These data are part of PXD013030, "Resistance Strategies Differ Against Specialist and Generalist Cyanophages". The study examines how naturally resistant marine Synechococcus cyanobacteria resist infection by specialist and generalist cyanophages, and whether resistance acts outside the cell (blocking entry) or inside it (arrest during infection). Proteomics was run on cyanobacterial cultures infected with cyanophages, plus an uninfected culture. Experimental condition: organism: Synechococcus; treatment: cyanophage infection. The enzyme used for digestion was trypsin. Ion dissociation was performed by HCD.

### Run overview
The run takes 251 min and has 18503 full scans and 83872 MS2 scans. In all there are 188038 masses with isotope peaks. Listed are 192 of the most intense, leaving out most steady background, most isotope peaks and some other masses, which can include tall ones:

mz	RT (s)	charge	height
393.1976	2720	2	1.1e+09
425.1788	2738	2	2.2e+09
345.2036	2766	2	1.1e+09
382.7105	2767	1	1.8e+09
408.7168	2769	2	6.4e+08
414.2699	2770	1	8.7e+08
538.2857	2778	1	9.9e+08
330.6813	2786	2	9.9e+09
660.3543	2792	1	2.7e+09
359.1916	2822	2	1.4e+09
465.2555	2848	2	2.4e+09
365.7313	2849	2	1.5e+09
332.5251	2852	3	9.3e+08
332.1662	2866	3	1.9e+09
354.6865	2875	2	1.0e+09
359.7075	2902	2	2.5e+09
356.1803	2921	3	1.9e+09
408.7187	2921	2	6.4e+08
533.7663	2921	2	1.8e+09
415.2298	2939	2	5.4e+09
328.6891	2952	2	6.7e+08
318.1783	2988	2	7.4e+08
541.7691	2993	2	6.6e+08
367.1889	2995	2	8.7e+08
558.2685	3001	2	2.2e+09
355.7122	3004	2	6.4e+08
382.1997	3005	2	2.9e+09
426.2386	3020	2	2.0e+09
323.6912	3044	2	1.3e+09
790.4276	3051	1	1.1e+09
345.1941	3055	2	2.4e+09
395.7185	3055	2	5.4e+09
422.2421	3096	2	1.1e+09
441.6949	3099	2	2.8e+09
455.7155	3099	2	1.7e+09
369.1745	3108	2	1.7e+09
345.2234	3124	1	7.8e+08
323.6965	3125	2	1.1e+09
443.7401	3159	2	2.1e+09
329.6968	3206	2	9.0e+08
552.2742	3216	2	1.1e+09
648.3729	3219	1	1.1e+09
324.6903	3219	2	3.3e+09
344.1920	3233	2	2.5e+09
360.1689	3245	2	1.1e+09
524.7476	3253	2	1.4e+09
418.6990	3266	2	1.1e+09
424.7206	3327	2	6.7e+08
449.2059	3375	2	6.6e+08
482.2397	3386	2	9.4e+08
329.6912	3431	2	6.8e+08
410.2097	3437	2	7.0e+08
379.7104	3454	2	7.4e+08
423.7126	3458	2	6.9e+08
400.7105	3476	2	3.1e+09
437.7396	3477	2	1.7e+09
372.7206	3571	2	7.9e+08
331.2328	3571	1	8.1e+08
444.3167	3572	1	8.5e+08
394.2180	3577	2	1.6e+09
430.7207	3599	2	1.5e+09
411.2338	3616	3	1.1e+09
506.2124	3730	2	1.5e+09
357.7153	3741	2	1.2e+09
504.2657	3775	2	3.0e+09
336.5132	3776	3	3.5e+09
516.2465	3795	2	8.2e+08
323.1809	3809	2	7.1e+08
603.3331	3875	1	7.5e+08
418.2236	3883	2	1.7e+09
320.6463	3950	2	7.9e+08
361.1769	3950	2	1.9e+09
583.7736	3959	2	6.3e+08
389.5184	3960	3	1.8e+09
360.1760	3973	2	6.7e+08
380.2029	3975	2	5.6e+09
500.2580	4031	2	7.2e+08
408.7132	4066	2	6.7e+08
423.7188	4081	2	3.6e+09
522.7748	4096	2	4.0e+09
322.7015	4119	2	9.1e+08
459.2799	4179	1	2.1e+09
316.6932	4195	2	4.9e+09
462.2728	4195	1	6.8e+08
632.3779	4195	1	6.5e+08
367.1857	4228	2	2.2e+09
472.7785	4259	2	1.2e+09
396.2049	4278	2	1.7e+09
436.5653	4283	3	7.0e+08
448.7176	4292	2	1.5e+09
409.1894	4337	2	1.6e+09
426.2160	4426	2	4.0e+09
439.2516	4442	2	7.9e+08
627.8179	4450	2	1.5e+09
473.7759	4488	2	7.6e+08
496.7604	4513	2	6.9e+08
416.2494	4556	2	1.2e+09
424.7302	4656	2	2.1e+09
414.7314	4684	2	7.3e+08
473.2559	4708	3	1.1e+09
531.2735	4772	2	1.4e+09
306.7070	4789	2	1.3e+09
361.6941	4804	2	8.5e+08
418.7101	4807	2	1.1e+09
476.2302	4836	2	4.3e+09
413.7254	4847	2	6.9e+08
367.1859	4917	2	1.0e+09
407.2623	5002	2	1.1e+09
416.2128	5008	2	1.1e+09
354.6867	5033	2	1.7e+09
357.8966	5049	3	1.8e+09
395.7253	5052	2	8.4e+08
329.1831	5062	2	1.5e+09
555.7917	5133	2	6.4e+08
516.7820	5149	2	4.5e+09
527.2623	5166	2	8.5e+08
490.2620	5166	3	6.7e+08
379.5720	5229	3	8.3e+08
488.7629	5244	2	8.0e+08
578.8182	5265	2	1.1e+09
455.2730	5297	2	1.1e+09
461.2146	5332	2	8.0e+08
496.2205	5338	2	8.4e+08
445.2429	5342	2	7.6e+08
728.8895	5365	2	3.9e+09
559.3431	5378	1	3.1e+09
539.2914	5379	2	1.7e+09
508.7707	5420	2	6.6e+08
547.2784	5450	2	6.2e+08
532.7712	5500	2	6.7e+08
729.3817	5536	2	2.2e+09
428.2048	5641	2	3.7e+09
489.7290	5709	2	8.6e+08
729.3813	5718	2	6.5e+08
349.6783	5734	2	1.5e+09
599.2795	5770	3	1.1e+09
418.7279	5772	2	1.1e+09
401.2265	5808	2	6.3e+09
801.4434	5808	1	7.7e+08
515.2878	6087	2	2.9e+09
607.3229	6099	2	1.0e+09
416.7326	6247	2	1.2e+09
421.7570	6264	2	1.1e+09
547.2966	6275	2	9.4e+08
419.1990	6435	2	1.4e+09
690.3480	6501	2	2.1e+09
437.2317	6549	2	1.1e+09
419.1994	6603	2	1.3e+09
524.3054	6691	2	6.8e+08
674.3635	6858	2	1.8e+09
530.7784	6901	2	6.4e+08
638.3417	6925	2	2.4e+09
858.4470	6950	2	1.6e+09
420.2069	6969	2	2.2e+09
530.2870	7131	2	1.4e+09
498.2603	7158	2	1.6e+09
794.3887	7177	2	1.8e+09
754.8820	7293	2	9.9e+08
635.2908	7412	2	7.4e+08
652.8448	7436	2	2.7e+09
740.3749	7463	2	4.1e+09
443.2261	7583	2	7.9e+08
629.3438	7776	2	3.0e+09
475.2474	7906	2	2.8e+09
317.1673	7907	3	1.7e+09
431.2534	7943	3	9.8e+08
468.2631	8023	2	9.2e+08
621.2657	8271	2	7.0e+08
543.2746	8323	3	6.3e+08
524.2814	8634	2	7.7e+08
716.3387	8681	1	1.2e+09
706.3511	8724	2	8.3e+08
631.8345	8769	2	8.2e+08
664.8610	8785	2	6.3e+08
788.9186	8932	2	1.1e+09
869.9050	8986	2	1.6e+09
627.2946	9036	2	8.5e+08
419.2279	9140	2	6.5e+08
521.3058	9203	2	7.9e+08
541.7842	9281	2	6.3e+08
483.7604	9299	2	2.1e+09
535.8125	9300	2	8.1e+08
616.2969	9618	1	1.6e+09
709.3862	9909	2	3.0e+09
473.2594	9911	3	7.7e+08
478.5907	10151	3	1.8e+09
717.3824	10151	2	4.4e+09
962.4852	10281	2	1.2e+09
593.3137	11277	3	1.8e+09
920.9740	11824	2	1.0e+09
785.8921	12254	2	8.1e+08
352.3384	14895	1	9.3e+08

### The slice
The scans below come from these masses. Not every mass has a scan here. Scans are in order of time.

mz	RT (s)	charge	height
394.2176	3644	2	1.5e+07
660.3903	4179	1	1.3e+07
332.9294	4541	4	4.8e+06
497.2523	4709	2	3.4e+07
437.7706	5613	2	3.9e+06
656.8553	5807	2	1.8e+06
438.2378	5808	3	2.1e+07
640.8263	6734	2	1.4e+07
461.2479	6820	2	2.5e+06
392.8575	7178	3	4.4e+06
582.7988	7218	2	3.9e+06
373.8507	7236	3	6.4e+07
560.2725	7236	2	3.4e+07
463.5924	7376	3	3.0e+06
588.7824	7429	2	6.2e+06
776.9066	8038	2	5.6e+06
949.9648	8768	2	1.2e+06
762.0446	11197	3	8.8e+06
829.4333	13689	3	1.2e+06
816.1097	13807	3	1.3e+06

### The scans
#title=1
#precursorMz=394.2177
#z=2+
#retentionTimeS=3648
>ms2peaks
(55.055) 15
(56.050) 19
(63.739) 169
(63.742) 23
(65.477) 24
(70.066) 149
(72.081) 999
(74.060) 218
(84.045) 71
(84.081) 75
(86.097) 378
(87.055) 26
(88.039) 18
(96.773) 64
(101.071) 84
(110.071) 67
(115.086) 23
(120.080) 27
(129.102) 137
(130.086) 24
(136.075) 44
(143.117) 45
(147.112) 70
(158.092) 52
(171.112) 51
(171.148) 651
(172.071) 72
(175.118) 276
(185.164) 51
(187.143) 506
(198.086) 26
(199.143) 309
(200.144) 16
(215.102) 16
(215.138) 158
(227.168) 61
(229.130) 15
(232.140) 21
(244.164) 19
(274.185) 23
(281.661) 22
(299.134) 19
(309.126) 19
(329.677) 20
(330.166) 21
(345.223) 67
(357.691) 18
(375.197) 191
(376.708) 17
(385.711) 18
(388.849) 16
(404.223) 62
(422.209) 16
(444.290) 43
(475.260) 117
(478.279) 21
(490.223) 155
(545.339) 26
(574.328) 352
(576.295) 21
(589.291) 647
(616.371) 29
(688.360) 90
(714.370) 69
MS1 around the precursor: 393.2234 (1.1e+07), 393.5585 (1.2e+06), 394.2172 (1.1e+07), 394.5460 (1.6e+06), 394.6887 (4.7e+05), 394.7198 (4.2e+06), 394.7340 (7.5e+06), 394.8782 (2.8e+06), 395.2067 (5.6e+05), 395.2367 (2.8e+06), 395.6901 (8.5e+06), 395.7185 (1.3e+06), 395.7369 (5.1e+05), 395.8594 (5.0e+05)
Ion assignments:
175.12  y(1)
274.19  y(2)
589.29  y(5)
688.36  y(6)
199.14  b(2)
158.09  y(1)-NH3
171.15  a(2)
143.12  internal-VA-CO
171.11  internal-VA
72.08  V immonium
84.05  E-H2O immonium
88.04  D immonium
Proposed sequence: VVADEVR, 0.30

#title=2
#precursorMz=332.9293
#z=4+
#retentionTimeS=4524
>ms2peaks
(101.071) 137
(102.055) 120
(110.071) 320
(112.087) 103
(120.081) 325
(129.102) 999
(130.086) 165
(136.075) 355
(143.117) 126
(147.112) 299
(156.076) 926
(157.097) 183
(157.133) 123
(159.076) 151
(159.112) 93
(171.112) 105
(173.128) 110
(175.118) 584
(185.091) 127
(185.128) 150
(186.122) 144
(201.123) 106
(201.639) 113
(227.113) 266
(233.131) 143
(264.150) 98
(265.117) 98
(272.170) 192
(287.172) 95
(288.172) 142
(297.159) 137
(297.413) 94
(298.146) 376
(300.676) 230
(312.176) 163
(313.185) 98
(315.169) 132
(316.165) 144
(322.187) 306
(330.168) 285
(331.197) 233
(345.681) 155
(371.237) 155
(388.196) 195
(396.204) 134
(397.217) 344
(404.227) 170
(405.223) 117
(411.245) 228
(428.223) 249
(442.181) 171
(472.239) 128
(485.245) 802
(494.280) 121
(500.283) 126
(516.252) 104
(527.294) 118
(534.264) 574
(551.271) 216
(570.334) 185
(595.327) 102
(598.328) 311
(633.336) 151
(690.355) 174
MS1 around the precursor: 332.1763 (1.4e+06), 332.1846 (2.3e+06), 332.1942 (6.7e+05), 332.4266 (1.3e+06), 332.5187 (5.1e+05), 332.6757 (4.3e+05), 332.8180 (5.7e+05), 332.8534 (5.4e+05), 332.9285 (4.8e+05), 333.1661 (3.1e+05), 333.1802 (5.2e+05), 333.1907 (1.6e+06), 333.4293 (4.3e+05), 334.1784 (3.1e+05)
Ion assignments:
175.12  y(1)
312.18  y(2)
411.25  y(3)
330.17  y(5)^2
472.24  b(4)
494.28  y(4)-CH4SO
595.33  y(5)-CH4SO
110.07  H immonium
112.09  R-NH3 immonium
Proposed sequence: IKDDVVTM(ox)VHR, 0.90

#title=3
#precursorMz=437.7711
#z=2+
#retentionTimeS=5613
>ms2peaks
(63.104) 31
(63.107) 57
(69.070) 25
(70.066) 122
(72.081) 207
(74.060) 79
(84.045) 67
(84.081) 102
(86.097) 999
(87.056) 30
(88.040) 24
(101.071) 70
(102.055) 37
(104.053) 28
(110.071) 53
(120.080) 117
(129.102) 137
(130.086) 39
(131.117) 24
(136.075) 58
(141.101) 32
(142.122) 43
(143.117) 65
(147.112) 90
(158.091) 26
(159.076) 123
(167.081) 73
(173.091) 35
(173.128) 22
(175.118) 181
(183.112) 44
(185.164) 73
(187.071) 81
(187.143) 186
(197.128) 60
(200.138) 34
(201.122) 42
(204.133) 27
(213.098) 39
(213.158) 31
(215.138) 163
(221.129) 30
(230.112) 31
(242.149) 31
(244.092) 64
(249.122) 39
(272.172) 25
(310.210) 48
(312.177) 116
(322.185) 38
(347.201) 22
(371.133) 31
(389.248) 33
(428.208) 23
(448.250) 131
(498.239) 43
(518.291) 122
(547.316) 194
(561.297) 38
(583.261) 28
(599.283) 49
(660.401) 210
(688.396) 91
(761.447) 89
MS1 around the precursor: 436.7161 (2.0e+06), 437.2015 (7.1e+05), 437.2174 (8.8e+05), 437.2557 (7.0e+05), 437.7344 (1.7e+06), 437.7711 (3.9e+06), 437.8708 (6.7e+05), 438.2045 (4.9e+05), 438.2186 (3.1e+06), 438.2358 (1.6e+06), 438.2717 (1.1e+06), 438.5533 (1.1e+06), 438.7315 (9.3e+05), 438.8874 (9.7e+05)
Ion assignments:
175.12  y(1)
347.20  y(3)
448.25  y(4)
547.32  y(5)
660.40  y(6)
761.45  y(7)
215.14  b(2)
158.09  y(1)-NH3
197.13  b(2)-H2O
310.21  b(3)-H2O
187.14  a(2)
173.09  internal-TA
173.13  internal-VT-CO
183.11  internal-VT-H2O
185.16  internal-IV-CO
201.12  internal-VT
213.16  internal-IV
72.08  V immonium
74.06  T immonium
86.10  L/I immonium
Proposed sequence: ITIVTTAR, 0.99

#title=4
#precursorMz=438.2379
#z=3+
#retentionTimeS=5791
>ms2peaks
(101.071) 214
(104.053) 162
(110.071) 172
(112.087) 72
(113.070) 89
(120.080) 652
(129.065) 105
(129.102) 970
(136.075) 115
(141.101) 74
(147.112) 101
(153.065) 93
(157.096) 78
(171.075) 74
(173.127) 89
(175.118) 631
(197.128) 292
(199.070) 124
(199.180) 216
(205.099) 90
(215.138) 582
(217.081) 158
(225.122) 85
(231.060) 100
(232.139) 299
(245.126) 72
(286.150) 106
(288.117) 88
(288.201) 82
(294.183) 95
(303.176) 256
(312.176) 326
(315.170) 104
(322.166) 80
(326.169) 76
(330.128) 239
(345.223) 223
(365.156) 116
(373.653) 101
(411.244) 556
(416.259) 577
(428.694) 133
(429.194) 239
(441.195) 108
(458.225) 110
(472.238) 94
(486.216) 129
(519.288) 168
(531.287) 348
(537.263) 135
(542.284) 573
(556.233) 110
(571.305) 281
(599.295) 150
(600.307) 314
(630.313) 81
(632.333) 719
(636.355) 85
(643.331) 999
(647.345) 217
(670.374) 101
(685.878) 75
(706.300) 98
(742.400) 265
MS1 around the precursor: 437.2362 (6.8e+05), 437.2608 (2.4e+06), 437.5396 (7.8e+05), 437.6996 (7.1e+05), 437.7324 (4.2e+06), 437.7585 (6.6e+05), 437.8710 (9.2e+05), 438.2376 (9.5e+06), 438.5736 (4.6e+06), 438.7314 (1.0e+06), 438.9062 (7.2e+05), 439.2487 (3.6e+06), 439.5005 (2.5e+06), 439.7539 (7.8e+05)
Relative to scan 2, the neutral mass is about 16.00 Da lighter. The peaks in common include that scan's b(4), y(1), y(2) and y(3). Moved by the same mass, divided by the ion's charge: scan 2's y(5)^2 to 322.17.
Ion assignments:
175.12  y(1)
312.18  y(2)
411.24  y(3)
542.28  y(4)
643.33  y(5)
322.17  y(5)^2
742.40  y(6)
600.31  y(10)^2
472.24  b(4)
571.31  b(5)
670.37  b(6)
330.13  internal-DDV
429.19  internal-DDVV
458.23  internal-KDDV
104.05  M immonium
110.07  H immonium
112.09  R-NH3 immonium
Proposed sequence: IKDDVVTMVHR, 0.99

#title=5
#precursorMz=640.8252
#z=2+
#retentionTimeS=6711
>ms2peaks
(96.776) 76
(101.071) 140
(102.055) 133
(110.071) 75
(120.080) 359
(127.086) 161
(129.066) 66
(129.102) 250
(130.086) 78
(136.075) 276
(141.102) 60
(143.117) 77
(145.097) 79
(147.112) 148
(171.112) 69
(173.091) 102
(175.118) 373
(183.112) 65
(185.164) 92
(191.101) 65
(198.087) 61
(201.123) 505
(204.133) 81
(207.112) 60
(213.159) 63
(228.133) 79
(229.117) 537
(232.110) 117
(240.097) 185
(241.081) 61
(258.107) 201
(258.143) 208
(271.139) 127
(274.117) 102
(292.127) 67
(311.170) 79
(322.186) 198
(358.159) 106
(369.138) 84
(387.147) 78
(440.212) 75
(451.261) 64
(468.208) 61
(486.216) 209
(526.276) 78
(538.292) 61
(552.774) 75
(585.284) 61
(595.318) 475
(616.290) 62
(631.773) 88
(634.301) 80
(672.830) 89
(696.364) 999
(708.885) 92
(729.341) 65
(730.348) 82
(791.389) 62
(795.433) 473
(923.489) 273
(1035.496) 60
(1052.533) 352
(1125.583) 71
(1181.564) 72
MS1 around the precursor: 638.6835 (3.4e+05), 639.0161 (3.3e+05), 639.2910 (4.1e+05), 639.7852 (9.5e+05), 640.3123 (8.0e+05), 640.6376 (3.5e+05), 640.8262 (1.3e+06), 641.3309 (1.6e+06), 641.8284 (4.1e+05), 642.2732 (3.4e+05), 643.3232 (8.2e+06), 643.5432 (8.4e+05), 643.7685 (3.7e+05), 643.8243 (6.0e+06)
Ion assignments:
175.12  y(1)
451.26  y(3)
538.29  y(4)
595.32  y(5)
696.36  y(6)
795.43  y(7)
923.49  y(8)
1052.53  y(9)
1181.56  y(10)
229.12  b(2)
358.16  b(3)
486.22  b(4)
585.28  b(5)
1035.50  y(9)-NH3
468.21  b(4)-H2O
201.12  a(2)
228.13  internal-QV
240.10  internal-EQ-H2O
258.11  internal-EQ
258.14  internal-VTG
369.14  internal-EEQ-H2O
387.15  internal-EEQ
101.07  Q immonium
102.06  E immonium
136.08  Y immonium
Proposed sequence: VEEQVTGSYLR, 0.99

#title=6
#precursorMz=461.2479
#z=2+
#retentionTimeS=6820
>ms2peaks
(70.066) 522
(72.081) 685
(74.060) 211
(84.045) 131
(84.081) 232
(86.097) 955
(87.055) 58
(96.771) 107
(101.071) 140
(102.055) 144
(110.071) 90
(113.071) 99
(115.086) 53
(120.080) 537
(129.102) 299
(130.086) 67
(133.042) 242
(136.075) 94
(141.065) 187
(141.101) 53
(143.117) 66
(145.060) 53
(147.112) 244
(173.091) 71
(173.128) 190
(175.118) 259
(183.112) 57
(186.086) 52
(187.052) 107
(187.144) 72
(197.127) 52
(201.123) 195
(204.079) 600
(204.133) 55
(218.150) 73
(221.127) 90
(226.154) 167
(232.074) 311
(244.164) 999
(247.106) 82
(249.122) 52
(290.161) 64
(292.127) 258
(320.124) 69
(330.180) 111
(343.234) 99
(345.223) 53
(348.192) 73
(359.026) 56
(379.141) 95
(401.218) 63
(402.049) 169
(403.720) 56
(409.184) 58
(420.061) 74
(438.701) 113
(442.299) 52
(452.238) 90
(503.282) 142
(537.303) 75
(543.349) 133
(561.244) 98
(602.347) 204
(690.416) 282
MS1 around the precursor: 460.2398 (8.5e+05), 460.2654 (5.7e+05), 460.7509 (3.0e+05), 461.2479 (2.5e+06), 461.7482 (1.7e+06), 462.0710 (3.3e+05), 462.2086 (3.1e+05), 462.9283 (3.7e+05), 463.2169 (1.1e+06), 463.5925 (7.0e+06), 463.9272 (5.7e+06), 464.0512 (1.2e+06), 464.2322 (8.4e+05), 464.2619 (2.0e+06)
Ion assignments:
147.11  y(1)
244.16  y(2)
343.23  y(3)
442.30  y(4)
543.35  y(5)
690.42  y(6)
232.07  b(2)
379.14  b(3)
129.10  y(1)-H2O
130.09  y(1)-NH3
226.15  y(2)-H2O
561.24  b(5)-H2O
133.04  a(1)
204.08  a(2)
452.24  precursor-H2O^2
173.13  internal-TV-CO
183.11  internal-TV-H2O
197.13  internal-VP
201.12  internal-TV
221.13  internal-FT-CO
249.12  internal-FT
330.18  internal-FTV-H2O
348.19  internal-FTV
70.07  P immonium
72.08  V immonium
74.06  T immonium
84.08  K-NH3 immonium
120.08  F immonium
Proposed sequence: C(cam)AFTVVPK, 0.99

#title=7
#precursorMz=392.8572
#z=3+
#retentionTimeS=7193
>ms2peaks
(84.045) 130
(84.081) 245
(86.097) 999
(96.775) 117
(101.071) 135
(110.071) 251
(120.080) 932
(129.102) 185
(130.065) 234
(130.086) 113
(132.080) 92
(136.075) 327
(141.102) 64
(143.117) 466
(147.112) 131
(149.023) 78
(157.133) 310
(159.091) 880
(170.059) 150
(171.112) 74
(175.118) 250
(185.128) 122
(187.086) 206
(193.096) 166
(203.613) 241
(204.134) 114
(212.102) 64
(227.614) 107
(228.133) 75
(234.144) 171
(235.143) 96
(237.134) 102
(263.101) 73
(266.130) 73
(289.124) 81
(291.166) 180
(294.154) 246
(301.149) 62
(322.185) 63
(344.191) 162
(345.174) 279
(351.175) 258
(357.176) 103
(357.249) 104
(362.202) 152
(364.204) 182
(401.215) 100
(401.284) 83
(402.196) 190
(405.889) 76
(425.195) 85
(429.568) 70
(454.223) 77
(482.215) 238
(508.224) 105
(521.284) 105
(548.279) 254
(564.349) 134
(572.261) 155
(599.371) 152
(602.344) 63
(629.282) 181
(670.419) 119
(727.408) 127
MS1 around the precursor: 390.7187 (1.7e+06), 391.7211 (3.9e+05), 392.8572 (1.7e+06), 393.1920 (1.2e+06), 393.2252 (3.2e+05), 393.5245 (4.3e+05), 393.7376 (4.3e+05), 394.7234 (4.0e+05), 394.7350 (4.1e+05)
Ion assignments:
147.11  y(1)
234.14  y(2)
362.20  y(3)
548.28  y(4)
294.15  b(2)
351.18  b(3)
482.22  b(4)
629.28  b(5)
130.09  y(1)-NH3
344.19  y(3)-H2O
345.17  y(3)-NH3
266.13  y(4)-NH3^2
129.10  a(1)
454.22  a(4)
84.05  Q-NH3 immonium
84.08  K-NH3 immonium
101.07  Q immonium
110.07  H immonium
120.08  F immonium
159.09  W immonium
Proposed sequence: (cam)-VHGMFWQSK, 0.50; else VH(cam)GMFWQSK, 0.20
The site of the modification is ambiguous.

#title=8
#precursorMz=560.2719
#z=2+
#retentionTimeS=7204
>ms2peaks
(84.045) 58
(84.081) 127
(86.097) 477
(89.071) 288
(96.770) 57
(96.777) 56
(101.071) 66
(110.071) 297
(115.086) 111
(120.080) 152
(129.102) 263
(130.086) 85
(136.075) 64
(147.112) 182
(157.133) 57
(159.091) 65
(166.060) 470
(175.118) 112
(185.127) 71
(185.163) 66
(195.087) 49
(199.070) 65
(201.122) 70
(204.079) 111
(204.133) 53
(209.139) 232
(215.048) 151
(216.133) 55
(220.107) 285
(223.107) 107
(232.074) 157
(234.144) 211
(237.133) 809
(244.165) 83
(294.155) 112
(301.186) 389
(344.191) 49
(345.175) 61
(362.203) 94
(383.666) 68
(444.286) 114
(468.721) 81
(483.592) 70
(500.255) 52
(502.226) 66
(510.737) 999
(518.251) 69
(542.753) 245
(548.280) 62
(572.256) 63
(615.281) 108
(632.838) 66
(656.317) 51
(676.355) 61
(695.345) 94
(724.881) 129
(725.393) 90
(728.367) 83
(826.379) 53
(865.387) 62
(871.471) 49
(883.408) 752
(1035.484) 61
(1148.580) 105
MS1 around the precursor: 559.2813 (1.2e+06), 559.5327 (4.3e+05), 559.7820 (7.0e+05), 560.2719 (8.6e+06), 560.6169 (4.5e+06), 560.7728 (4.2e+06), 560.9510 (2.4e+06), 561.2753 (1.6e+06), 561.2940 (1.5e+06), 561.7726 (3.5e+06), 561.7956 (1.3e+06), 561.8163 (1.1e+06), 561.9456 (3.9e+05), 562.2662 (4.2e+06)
Ion assignments:
147.11  y(1)
234.14  y(2)
362.20  y(3)
548.28  y(4)
695.35  y(5)
826.38  y(6)
883.41  y(7)
510.74  y(8)^2
237.13  b(2)
294.16  b(3)
129.10  y(1)-H2O
130.09  y(1)-NH3
216.13  y(2)-H2O
344.19  y(3)-H2O
345.18  y(3)-NH3
502.23  y(8)-NH3^2
209.14  a(2)
195.09  internal-HG
84.05  Q-NH3 immonium
84.08  K-NH3 immonium
101.07  Q immonium
110.07  H immonium
120.08  F immonium
159.09  W immonium
Proposed sequence: VHGMFWQSK, 0.99

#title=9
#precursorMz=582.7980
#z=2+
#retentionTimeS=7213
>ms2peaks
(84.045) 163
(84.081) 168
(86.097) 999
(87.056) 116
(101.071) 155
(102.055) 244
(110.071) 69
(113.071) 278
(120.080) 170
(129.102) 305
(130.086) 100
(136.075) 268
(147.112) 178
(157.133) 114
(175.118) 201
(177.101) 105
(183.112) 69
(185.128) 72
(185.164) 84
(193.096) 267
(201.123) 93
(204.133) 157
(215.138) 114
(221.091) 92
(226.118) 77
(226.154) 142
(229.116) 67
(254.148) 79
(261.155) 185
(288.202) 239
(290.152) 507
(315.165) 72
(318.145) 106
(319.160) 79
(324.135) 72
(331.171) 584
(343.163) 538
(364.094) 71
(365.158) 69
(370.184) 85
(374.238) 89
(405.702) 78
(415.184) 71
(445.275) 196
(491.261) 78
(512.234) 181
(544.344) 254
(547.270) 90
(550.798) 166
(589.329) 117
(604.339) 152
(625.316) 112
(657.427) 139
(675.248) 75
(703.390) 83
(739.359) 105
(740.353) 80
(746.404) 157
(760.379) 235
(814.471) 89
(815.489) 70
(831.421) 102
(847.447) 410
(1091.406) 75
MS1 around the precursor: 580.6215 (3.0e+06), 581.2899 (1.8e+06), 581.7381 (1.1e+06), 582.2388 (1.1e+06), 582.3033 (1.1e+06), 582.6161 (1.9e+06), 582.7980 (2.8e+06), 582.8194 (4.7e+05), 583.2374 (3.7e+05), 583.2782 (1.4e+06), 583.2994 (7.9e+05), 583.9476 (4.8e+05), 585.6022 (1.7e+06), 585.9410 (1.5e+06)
Ion assignments:
147.11  y(1)
261.16  y(2)
374.24  y(3)
746.40  y(7)
847.45  y(8)
318.15  b(2)
129.10  y(1)-H2O
130.09  y(1)-NH3
254.15  b(2)-CH4SO
290.15  a(2)
550.80  precursor-CH4SO^2
84.08  K-NH3 immonium
86.10  L/I immonium
87.06  N immonium
Proposed sequence: (cam)-M(ox)LTGSDLLNK, 0.65

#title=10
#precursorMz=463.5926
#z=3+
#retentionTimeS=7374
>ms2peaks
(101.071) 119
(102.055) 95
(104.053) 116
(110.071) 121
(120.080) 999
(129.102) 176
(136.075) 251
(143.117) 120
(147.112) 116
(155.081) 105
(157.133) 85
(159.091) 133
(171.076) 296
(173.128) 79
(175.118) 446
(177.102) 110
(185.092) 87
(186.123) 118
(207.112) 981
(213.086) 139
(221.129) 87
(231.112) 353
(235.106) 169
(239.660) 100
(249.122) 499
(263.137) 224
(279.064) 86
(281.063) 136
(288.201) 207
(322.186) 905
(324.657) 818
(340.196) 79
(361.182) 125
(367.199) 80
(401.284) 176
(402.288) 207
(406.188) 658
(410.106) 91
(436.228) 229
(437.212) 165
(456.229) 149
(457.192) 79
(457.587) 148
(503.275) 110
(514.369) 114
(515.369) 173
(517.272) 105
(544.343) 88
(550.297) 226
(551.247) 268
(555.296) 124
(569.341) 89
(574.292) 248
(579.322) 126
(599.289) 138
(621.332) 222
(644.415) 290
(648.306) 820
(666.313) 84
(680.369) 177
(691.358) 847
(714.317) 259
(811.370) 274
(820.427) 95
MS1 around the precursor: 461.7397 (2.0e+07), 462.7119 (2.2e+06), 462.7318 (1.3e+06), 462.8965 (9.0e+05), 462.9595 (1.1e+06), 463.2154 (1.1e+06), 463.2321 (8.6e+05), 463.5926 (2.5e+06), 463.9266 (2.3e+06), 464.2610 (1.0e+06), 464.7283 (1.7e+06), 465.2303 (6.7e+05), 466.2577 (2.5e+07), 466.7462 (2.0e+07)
Ion assignments:
175.12  y(1)
322.19  y(2)
437.21  y(3)
550.30  y(4)
621.33  y(5)
820.43  y(7)
503.28  y(8)^2
569.34  b(5)
367.20  b(4)-NH3
680.37  b(6)-NH3
340.20  b(6)-H2O^2
101.07  a(1)
457.59  precursor-H2O^3
120.08  F immonium
Proposed sequence: QAALK(cam)QAALDFR, 0.80; else (cam)-QAALKQAALDFR, 0.05
The site of the modification is ambiguous.

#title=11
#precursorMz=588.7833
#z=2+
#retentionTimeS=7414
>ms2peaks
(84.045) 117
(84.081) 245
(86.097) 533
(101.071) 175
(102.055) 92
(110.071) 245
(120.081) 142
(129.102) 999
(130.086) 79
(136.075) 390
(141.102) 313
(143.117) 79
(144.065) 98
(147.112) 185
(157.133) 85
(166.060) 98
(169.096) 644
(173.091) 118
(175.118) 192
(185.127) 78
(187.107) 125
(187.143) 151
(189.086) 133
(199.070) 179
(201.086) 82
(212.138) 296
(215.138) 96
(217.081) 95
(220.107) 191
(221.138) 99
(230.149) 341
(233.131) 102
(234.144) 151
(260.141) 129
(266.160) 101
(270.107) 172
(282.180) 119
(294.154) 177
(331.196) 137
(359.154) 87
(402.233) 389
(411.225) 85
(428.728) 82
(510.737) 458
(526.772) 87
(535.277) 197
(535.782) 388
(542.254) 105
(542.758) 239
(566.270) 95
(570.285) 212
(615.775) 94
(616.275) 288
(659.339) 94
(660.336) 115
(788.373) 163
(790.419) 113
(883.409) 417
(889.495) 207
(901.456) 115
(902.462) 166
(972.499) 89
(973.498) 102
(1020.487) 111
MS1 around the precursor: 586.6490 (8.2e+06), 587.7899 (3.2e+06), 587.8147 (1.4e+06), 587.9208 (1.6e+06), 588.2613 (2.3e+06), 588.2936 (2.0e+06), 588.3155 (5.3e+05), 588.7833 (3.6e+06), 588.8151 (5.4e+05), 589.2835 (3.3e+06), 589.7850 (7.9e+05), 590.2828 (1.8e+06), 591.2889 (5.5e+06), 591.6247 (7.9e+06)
Ion assignments:
147.11  y(1)
234.14  y(2)
883.41  y(7)
510.74  y(8)^2
294.15  b(2)
130.09  y(1)-NH3
129.10  a(1)
266.16  a(2)
84.05  Q-NH3 immonium
84.08  K-NH3 immonium
101.07  Q immonium
110.07  H immonium
120.08  F immonium
Proposed sequence: (cam)-VHGMFWQSK, 0.45

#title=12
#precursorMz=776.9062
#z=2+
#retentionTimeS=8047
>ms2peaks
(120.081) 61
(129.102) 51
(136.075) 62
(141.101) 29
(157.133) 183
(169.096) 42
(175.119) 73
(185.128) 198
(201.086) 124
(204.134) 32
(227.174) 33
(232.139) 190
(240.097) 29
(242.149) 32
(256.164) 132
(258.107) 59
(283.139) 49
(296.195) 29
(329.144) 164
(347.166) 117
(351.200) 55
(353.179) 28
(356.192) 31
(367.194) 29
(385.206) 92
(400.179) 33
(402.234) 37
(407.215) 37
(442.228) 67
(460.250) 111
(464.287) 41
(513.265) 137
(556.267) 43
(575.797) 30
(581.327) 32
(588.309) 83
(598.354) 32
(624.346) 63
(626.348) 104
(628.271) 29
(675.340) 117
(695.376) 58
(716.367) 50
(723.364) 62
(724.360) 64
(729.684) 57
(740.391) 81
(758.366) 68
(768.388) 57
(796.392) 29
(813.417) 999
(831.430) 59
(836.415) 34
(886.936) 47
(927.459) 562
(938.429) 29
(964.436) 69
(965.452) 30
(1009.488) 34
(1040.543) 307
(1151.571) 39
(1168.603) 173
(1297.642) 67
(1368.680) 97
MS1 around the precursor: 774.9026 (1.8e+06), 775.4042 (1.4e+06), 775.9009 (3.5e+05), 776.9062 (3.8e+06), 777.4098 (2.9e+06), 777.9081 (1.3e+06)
Ion assignments:
175.12  y(1)
232.14  y(2)
347.17  y(3)
460.25  y(4)
588.31  y(5)
716.37  y(6)
813.42  y(7)
407.22  y(7)^2
927.46  y(8)
1040.54  y(9)
1168.60  y(10)
1297.64  y(11)
1368.68  y(12)
185.13  b(2)
256.16  b(3)
385.21  b(4)
513.27  b(5)
626.35  b(6)
740.39  b(7)
796.39  y(7)-NH3
1151.57  y(10)-NH3
575.80  y(10)-H2O^2
367.19  b(4)-H2O
723.36  b(7)-NH3
157.13  a(2)
598.35  a(6)
768.39  precursor-NH3^2
201.09  internal-AE
240.10  internal-EQ-H2O
242.15  internal-QL
258.11  internal-EQ
329.14  internal-AEQ
356.19  internal-QLN
442.23  internal-IAEQ
Proposed sequence: AIAEQLNPQQLDGR, 0.99

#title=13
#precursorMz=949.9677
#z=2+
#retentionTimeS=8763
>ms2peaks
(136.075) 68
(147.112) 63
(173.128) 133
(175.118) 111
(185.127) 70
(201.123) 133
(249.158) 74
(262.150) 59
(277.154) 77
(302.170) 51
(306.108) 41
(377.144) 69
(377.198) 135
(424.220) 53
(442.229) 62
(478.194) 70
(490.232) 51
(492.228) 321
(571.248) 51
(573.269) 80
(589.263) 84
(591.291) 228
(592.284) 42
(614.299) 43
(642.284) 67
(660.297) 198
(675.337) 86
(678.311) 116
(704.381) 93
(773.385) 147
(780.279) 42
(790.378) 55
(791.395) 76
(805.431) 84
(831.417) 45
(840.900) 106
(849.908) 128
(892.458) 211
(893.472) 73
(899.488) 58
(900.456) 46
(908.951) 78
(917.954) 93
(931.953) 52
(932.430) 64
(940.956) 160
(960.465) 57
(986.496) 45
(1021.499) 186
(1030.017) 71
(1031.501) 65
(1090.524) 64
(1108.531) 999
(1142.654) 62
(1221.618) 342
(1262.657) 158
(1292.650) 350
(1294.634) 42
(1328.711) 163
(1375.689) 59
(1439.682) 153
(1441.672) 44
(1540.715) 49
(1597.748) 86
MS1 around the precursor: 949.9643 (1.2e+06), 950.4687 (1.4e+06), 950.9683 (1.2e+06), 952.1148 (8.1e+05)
Ion assignments:
147.11  y(1)
377.20  y(3)
492.23  y(4)
591.29  y(5)
704.38  y(6)
805.43  y(7)
892.46  y(8)
1021.50  y(9)
1108.53  y(10)
1221.62  y(11)
1292.65  y(12)
1439.68  y(13)
1597.75  y(15)
849.91  y(16)^2
201.12  b(2)
302.17  b(3)
678.31  b(7)
791.40  b(8)
1090.52  y(10)-H2O
1375.69  y(13)-CH4SO
790.38  y(15)-H2O^2
840.90  y(16)-H2O^2
442.23  b(5)-H2O
589.26  b(6)-H2O
660.30  b(7)-H2O
773.39  b(8)-H2O
173.13  a(2)
940.96  precursor-H2O^2
185.13  internal-AI
306.11  internal-GTM(ox)
Proposed sequence: SLTGTM(ox)AISESTLVDTEK, 0.99

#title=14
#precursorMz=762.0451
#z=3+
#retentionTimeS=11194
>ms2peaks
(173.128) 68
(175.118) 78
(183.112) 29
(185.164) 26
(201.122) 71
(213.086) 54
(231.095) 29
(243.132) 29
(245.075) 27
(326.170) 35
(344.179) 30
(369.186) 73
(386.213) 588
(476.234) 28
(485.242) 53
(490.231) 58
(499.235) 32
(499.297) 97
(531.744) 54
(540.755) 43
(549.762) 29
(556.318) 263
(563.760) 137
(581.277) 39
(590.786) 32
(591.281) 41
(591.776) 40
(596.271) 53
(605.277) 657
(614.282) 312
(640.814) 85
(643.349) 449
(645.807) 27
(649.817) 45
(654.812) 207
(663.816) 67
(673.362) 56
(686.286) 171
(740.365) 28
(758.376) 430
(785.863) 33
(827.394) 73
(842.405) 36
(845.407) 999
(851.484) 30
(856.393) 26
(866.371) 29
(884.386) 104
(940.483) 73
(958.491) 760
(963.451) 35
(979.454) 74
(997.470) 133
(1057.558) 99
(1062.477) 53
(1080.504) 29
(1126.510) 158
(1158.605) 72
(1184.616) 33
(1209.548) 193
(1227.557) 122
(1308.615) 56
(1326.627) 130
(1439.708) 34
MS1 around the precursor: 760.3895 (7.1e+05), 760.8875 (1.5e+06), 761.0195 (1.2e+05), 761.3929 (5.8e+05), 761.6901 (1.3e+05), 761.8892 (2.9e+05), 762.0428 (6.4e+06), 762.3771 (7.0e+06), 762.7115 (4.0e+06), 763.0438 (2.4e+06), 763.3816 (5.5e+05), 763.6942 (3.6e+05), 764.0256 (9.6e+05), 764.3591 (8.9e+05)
Ion assignments:
175.12  y(1)
386.21  y(3)
499.30  y(4)
556.32  y(5)
643.35  y(6)
758.38  y(7)
845.41  y(8)
958.49  y(9)
1057.56  y(10)
1158.61  y(11)
686.29  b(7)
884.39  b(9)
997.47  b(10)
499.24  b(10)^2
1126.51  b(11)
563.76  b(11)^2
1227.56  b(12)
614.28  b(12)^2
1326.63  b(13)
663.82  b(13)^2
1439.71  b(14)
369.19  y(3)-NH3
740.37  y(7)-H2O
827.39  y(8)-H2O
940.48  y(9)-H2O
866.37  b(9)-H2O
979.45  b(10)-H2O
490.23  b(10)-H2O^2
1209.55  b(12)-H2O
605.28  b(12)-H2O^2
1308.62  b(13)-H2O
654.81  b(13)-H2O^2
856.39  a(9)
173.13  internal-TV-CO
183.11  internal-TV-H2O
201.12  internal-TV
213.09  internal-ET-H2O
231.10  internal-ET
243.13  internal-LE
326.17  internal-TLE-H2O
344.18  internal-TLE
Proposed sequence: FGGESHAPTLETVLSDSGLPNR, 0.99

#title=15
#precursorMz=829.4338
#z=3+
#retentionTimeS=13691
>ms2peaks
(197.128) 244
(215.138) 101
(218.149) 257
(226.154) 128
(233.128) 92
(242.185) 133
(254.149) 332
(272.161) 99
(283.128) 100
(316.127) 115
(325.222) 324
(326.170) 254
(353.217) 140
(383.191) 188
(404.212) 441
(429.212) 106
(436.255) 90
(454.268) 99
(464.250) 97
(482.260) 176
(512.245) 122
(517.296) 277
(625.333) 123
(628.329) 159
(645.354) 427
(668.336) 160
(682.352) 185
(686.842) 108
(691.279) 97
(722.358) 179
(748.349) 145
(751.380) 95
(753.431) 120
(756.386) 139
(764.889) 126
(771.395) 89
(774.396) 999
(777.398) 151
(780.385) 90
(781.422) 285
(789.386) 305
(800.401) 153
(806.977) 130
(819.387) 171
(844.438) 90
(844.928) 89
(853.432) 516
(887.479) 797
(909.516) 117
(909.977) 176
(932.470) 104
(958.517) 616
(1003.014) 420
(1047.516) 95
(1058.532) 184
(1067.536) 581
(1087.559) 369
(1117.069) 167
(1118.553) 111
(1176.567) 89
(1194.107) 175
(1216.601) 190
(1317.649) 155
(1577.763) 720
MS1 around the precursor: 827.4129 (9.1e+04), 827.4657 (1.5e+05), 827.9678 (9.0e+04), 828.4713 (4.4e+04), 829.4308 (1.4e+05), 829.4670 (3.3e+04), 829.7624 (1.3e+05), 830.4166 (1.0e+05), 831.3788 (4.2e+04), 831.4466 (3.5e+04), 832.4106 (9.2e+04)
Ion assignments:
218.15  y(2)
404.21  y(4)
517.30  y(5)
645.35  y(6)
774.40  y(7)
887.48  y(8)
958.52  y(9)
1087.56  y(10)
1216.60  y(11)
1317.65  y(12)
1577.76  y(14)
789.39  y(14)^2
853.43  y(15)^2
909.98  y(16)^2
1003.01  y(17)^2
1067.54  y(18)^2
1117.07  y(19)^2
777.40  y(20)^3
1194.11  y(21)^2
254.15  b(3)
353.22  b(4)
482.26  b(5)
668.34  b(6)
781.42  b(7)
909.52  b(8)
764.89  b(13)^2
800.40  b(14)^2
628.33  y(6)-NH3
756.39  y(7)-H2O
780.39  y(14)-H2O^2
1058.53  y(18)-H2O^2
464.25  b(5)-H2O
226.15  a(3)
325.22  a(4)
454.27  a(5)
753.43  a(7)
197.13  internal-PV
242.19  internal-LK
316.13  internal-EW
326.17  internal-PVE
383.19  internal-GPVE
429.21  internal-EWL
512.25  internal-PVEW
625.33  internal-PVEWL
Proposed sequence: VGPVEWLKPYTEEALEQLGEAK, 0.99

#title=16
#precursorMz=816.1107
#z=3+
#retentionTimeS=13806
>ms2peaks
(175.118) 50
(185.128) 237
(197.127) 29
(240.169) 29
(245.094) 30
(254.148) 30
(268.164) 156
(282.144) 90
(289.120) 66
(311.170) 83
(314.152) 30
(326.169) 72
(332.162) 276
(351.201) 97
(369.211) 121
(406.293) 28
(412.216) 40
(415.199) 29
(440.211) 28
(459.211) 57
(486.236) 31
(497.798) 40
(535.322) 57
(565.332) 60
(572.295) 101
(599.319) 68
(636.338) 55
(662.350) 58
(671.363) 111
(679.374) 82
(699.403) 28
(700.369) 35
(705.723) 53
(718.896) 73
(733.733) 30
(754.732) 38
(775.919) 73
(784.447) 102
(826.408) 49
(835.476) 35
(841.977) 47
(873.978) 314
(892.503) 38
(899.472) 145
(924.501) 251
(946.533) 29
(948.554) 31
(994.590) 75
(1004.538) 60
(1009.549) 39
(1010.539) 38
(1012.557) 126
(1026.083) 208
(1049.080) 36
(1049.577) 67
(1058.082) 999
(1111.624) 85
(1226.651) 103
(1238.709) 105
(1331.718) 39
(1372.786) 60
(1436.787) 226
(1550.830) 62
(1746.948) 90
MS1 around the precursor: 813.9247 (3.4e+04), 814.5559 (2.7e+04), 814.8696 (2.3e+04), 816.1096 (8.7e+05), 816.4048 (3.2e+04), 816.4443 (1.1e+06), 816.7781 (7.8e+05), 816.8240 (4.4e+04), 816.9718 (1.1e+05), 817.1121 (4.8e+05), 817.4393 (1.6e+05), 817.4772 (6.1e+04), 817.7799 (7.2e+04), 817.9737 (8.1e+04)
Ion assignments:
175.12  y(1)
459.21  y(3)
572.30  y(4)
671.36  y(5)
784.45  y(6)
899.47  y(7)
1012.56  y(8)
1111.62  y(9)
1226.65  y(10)
1436.79  y(12)
718.90  y(12)^2
1550.83  y(13)
775.92  y(13)^2
1746.95  y(15)
873.98  y(15)^2
924.50  y(16)^2
1009.55  y(18)^2
1058.08  y(19)^2
705.72  y(19)^3
754.73  y(20)^3
185.13  b(2)
332.16  b(3)
486.24  b(5)
599.32  b(6)
700.37  b(7)
835.48  y(7)-CH4SO
948.55  y(8)-CH4SO
1372.79  y(12)-CH4SO
841.98  y(15)-CH4SO^2
892.50  y(16)-CH4SO^2
1026.08  y(19)-CH4SO^2
1049.08  y(19)-H2O^2
268.16  b(3)-CH4SO
314.15  b(3)-H2O
535.32  b(6)-CH4SO
946.53  b(10)-CH4SO
197.13  internal-PV
245.09  internal-M(ox)P
311.17  internal-PVN
326.17  internal-PLD
369.21  internal-PGIT
412.22  internal-TPVN
415.20  internal-LM(ox)PG
440.21  internal-NPLD
565.33  internal-PGITPV
1049.58  y(19)-H2O^2+i
Proposed sequence: ALM(ox)PGITPVNPLDVLDIVLM(ox)HR, 0.99

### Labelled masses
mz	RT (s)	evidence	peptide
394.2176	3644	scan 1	VVADEVR (only a guess)
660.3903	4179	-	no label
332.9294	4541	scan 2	IKDDVVTM(ox)VHR
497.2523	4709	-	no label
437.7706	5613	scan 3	ITIVTTAR
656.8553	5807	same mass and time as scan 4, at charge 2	IKDDVVTMVHR
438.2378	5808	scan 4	IKDDVVTMVHR
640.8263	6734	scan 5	VEEQVTGSYLR
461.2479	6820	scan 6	C(cam)AFTVVPK
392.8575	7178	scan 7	(cam)-VHGMFWQSK (uncertain)
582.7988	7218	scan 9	(cam)-M(ox)LTGSDLLNK (uncertain)
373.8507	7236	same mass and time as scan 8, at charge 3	VHGMFWQSK
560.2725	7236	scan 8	VHGMFWQSK
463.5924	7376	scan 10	QAALK(cam)QAALDFR (site uncertain)
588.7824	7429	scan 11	(cam)-VHGMFWQSK (only a guess)
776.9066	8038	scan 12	AIAEQLNPQQLDGR
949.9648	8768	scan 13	SLTGTM(ox)AISESTLVDTEK
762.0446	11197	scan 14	FGGESHAPTLETVLSDSGLPNR
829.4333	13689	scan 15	VGPVEWLKPYTEEALEQLGEAK
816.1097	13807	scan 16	ALM(ox)PGITPVNPLDVLDIVLM(ox)HR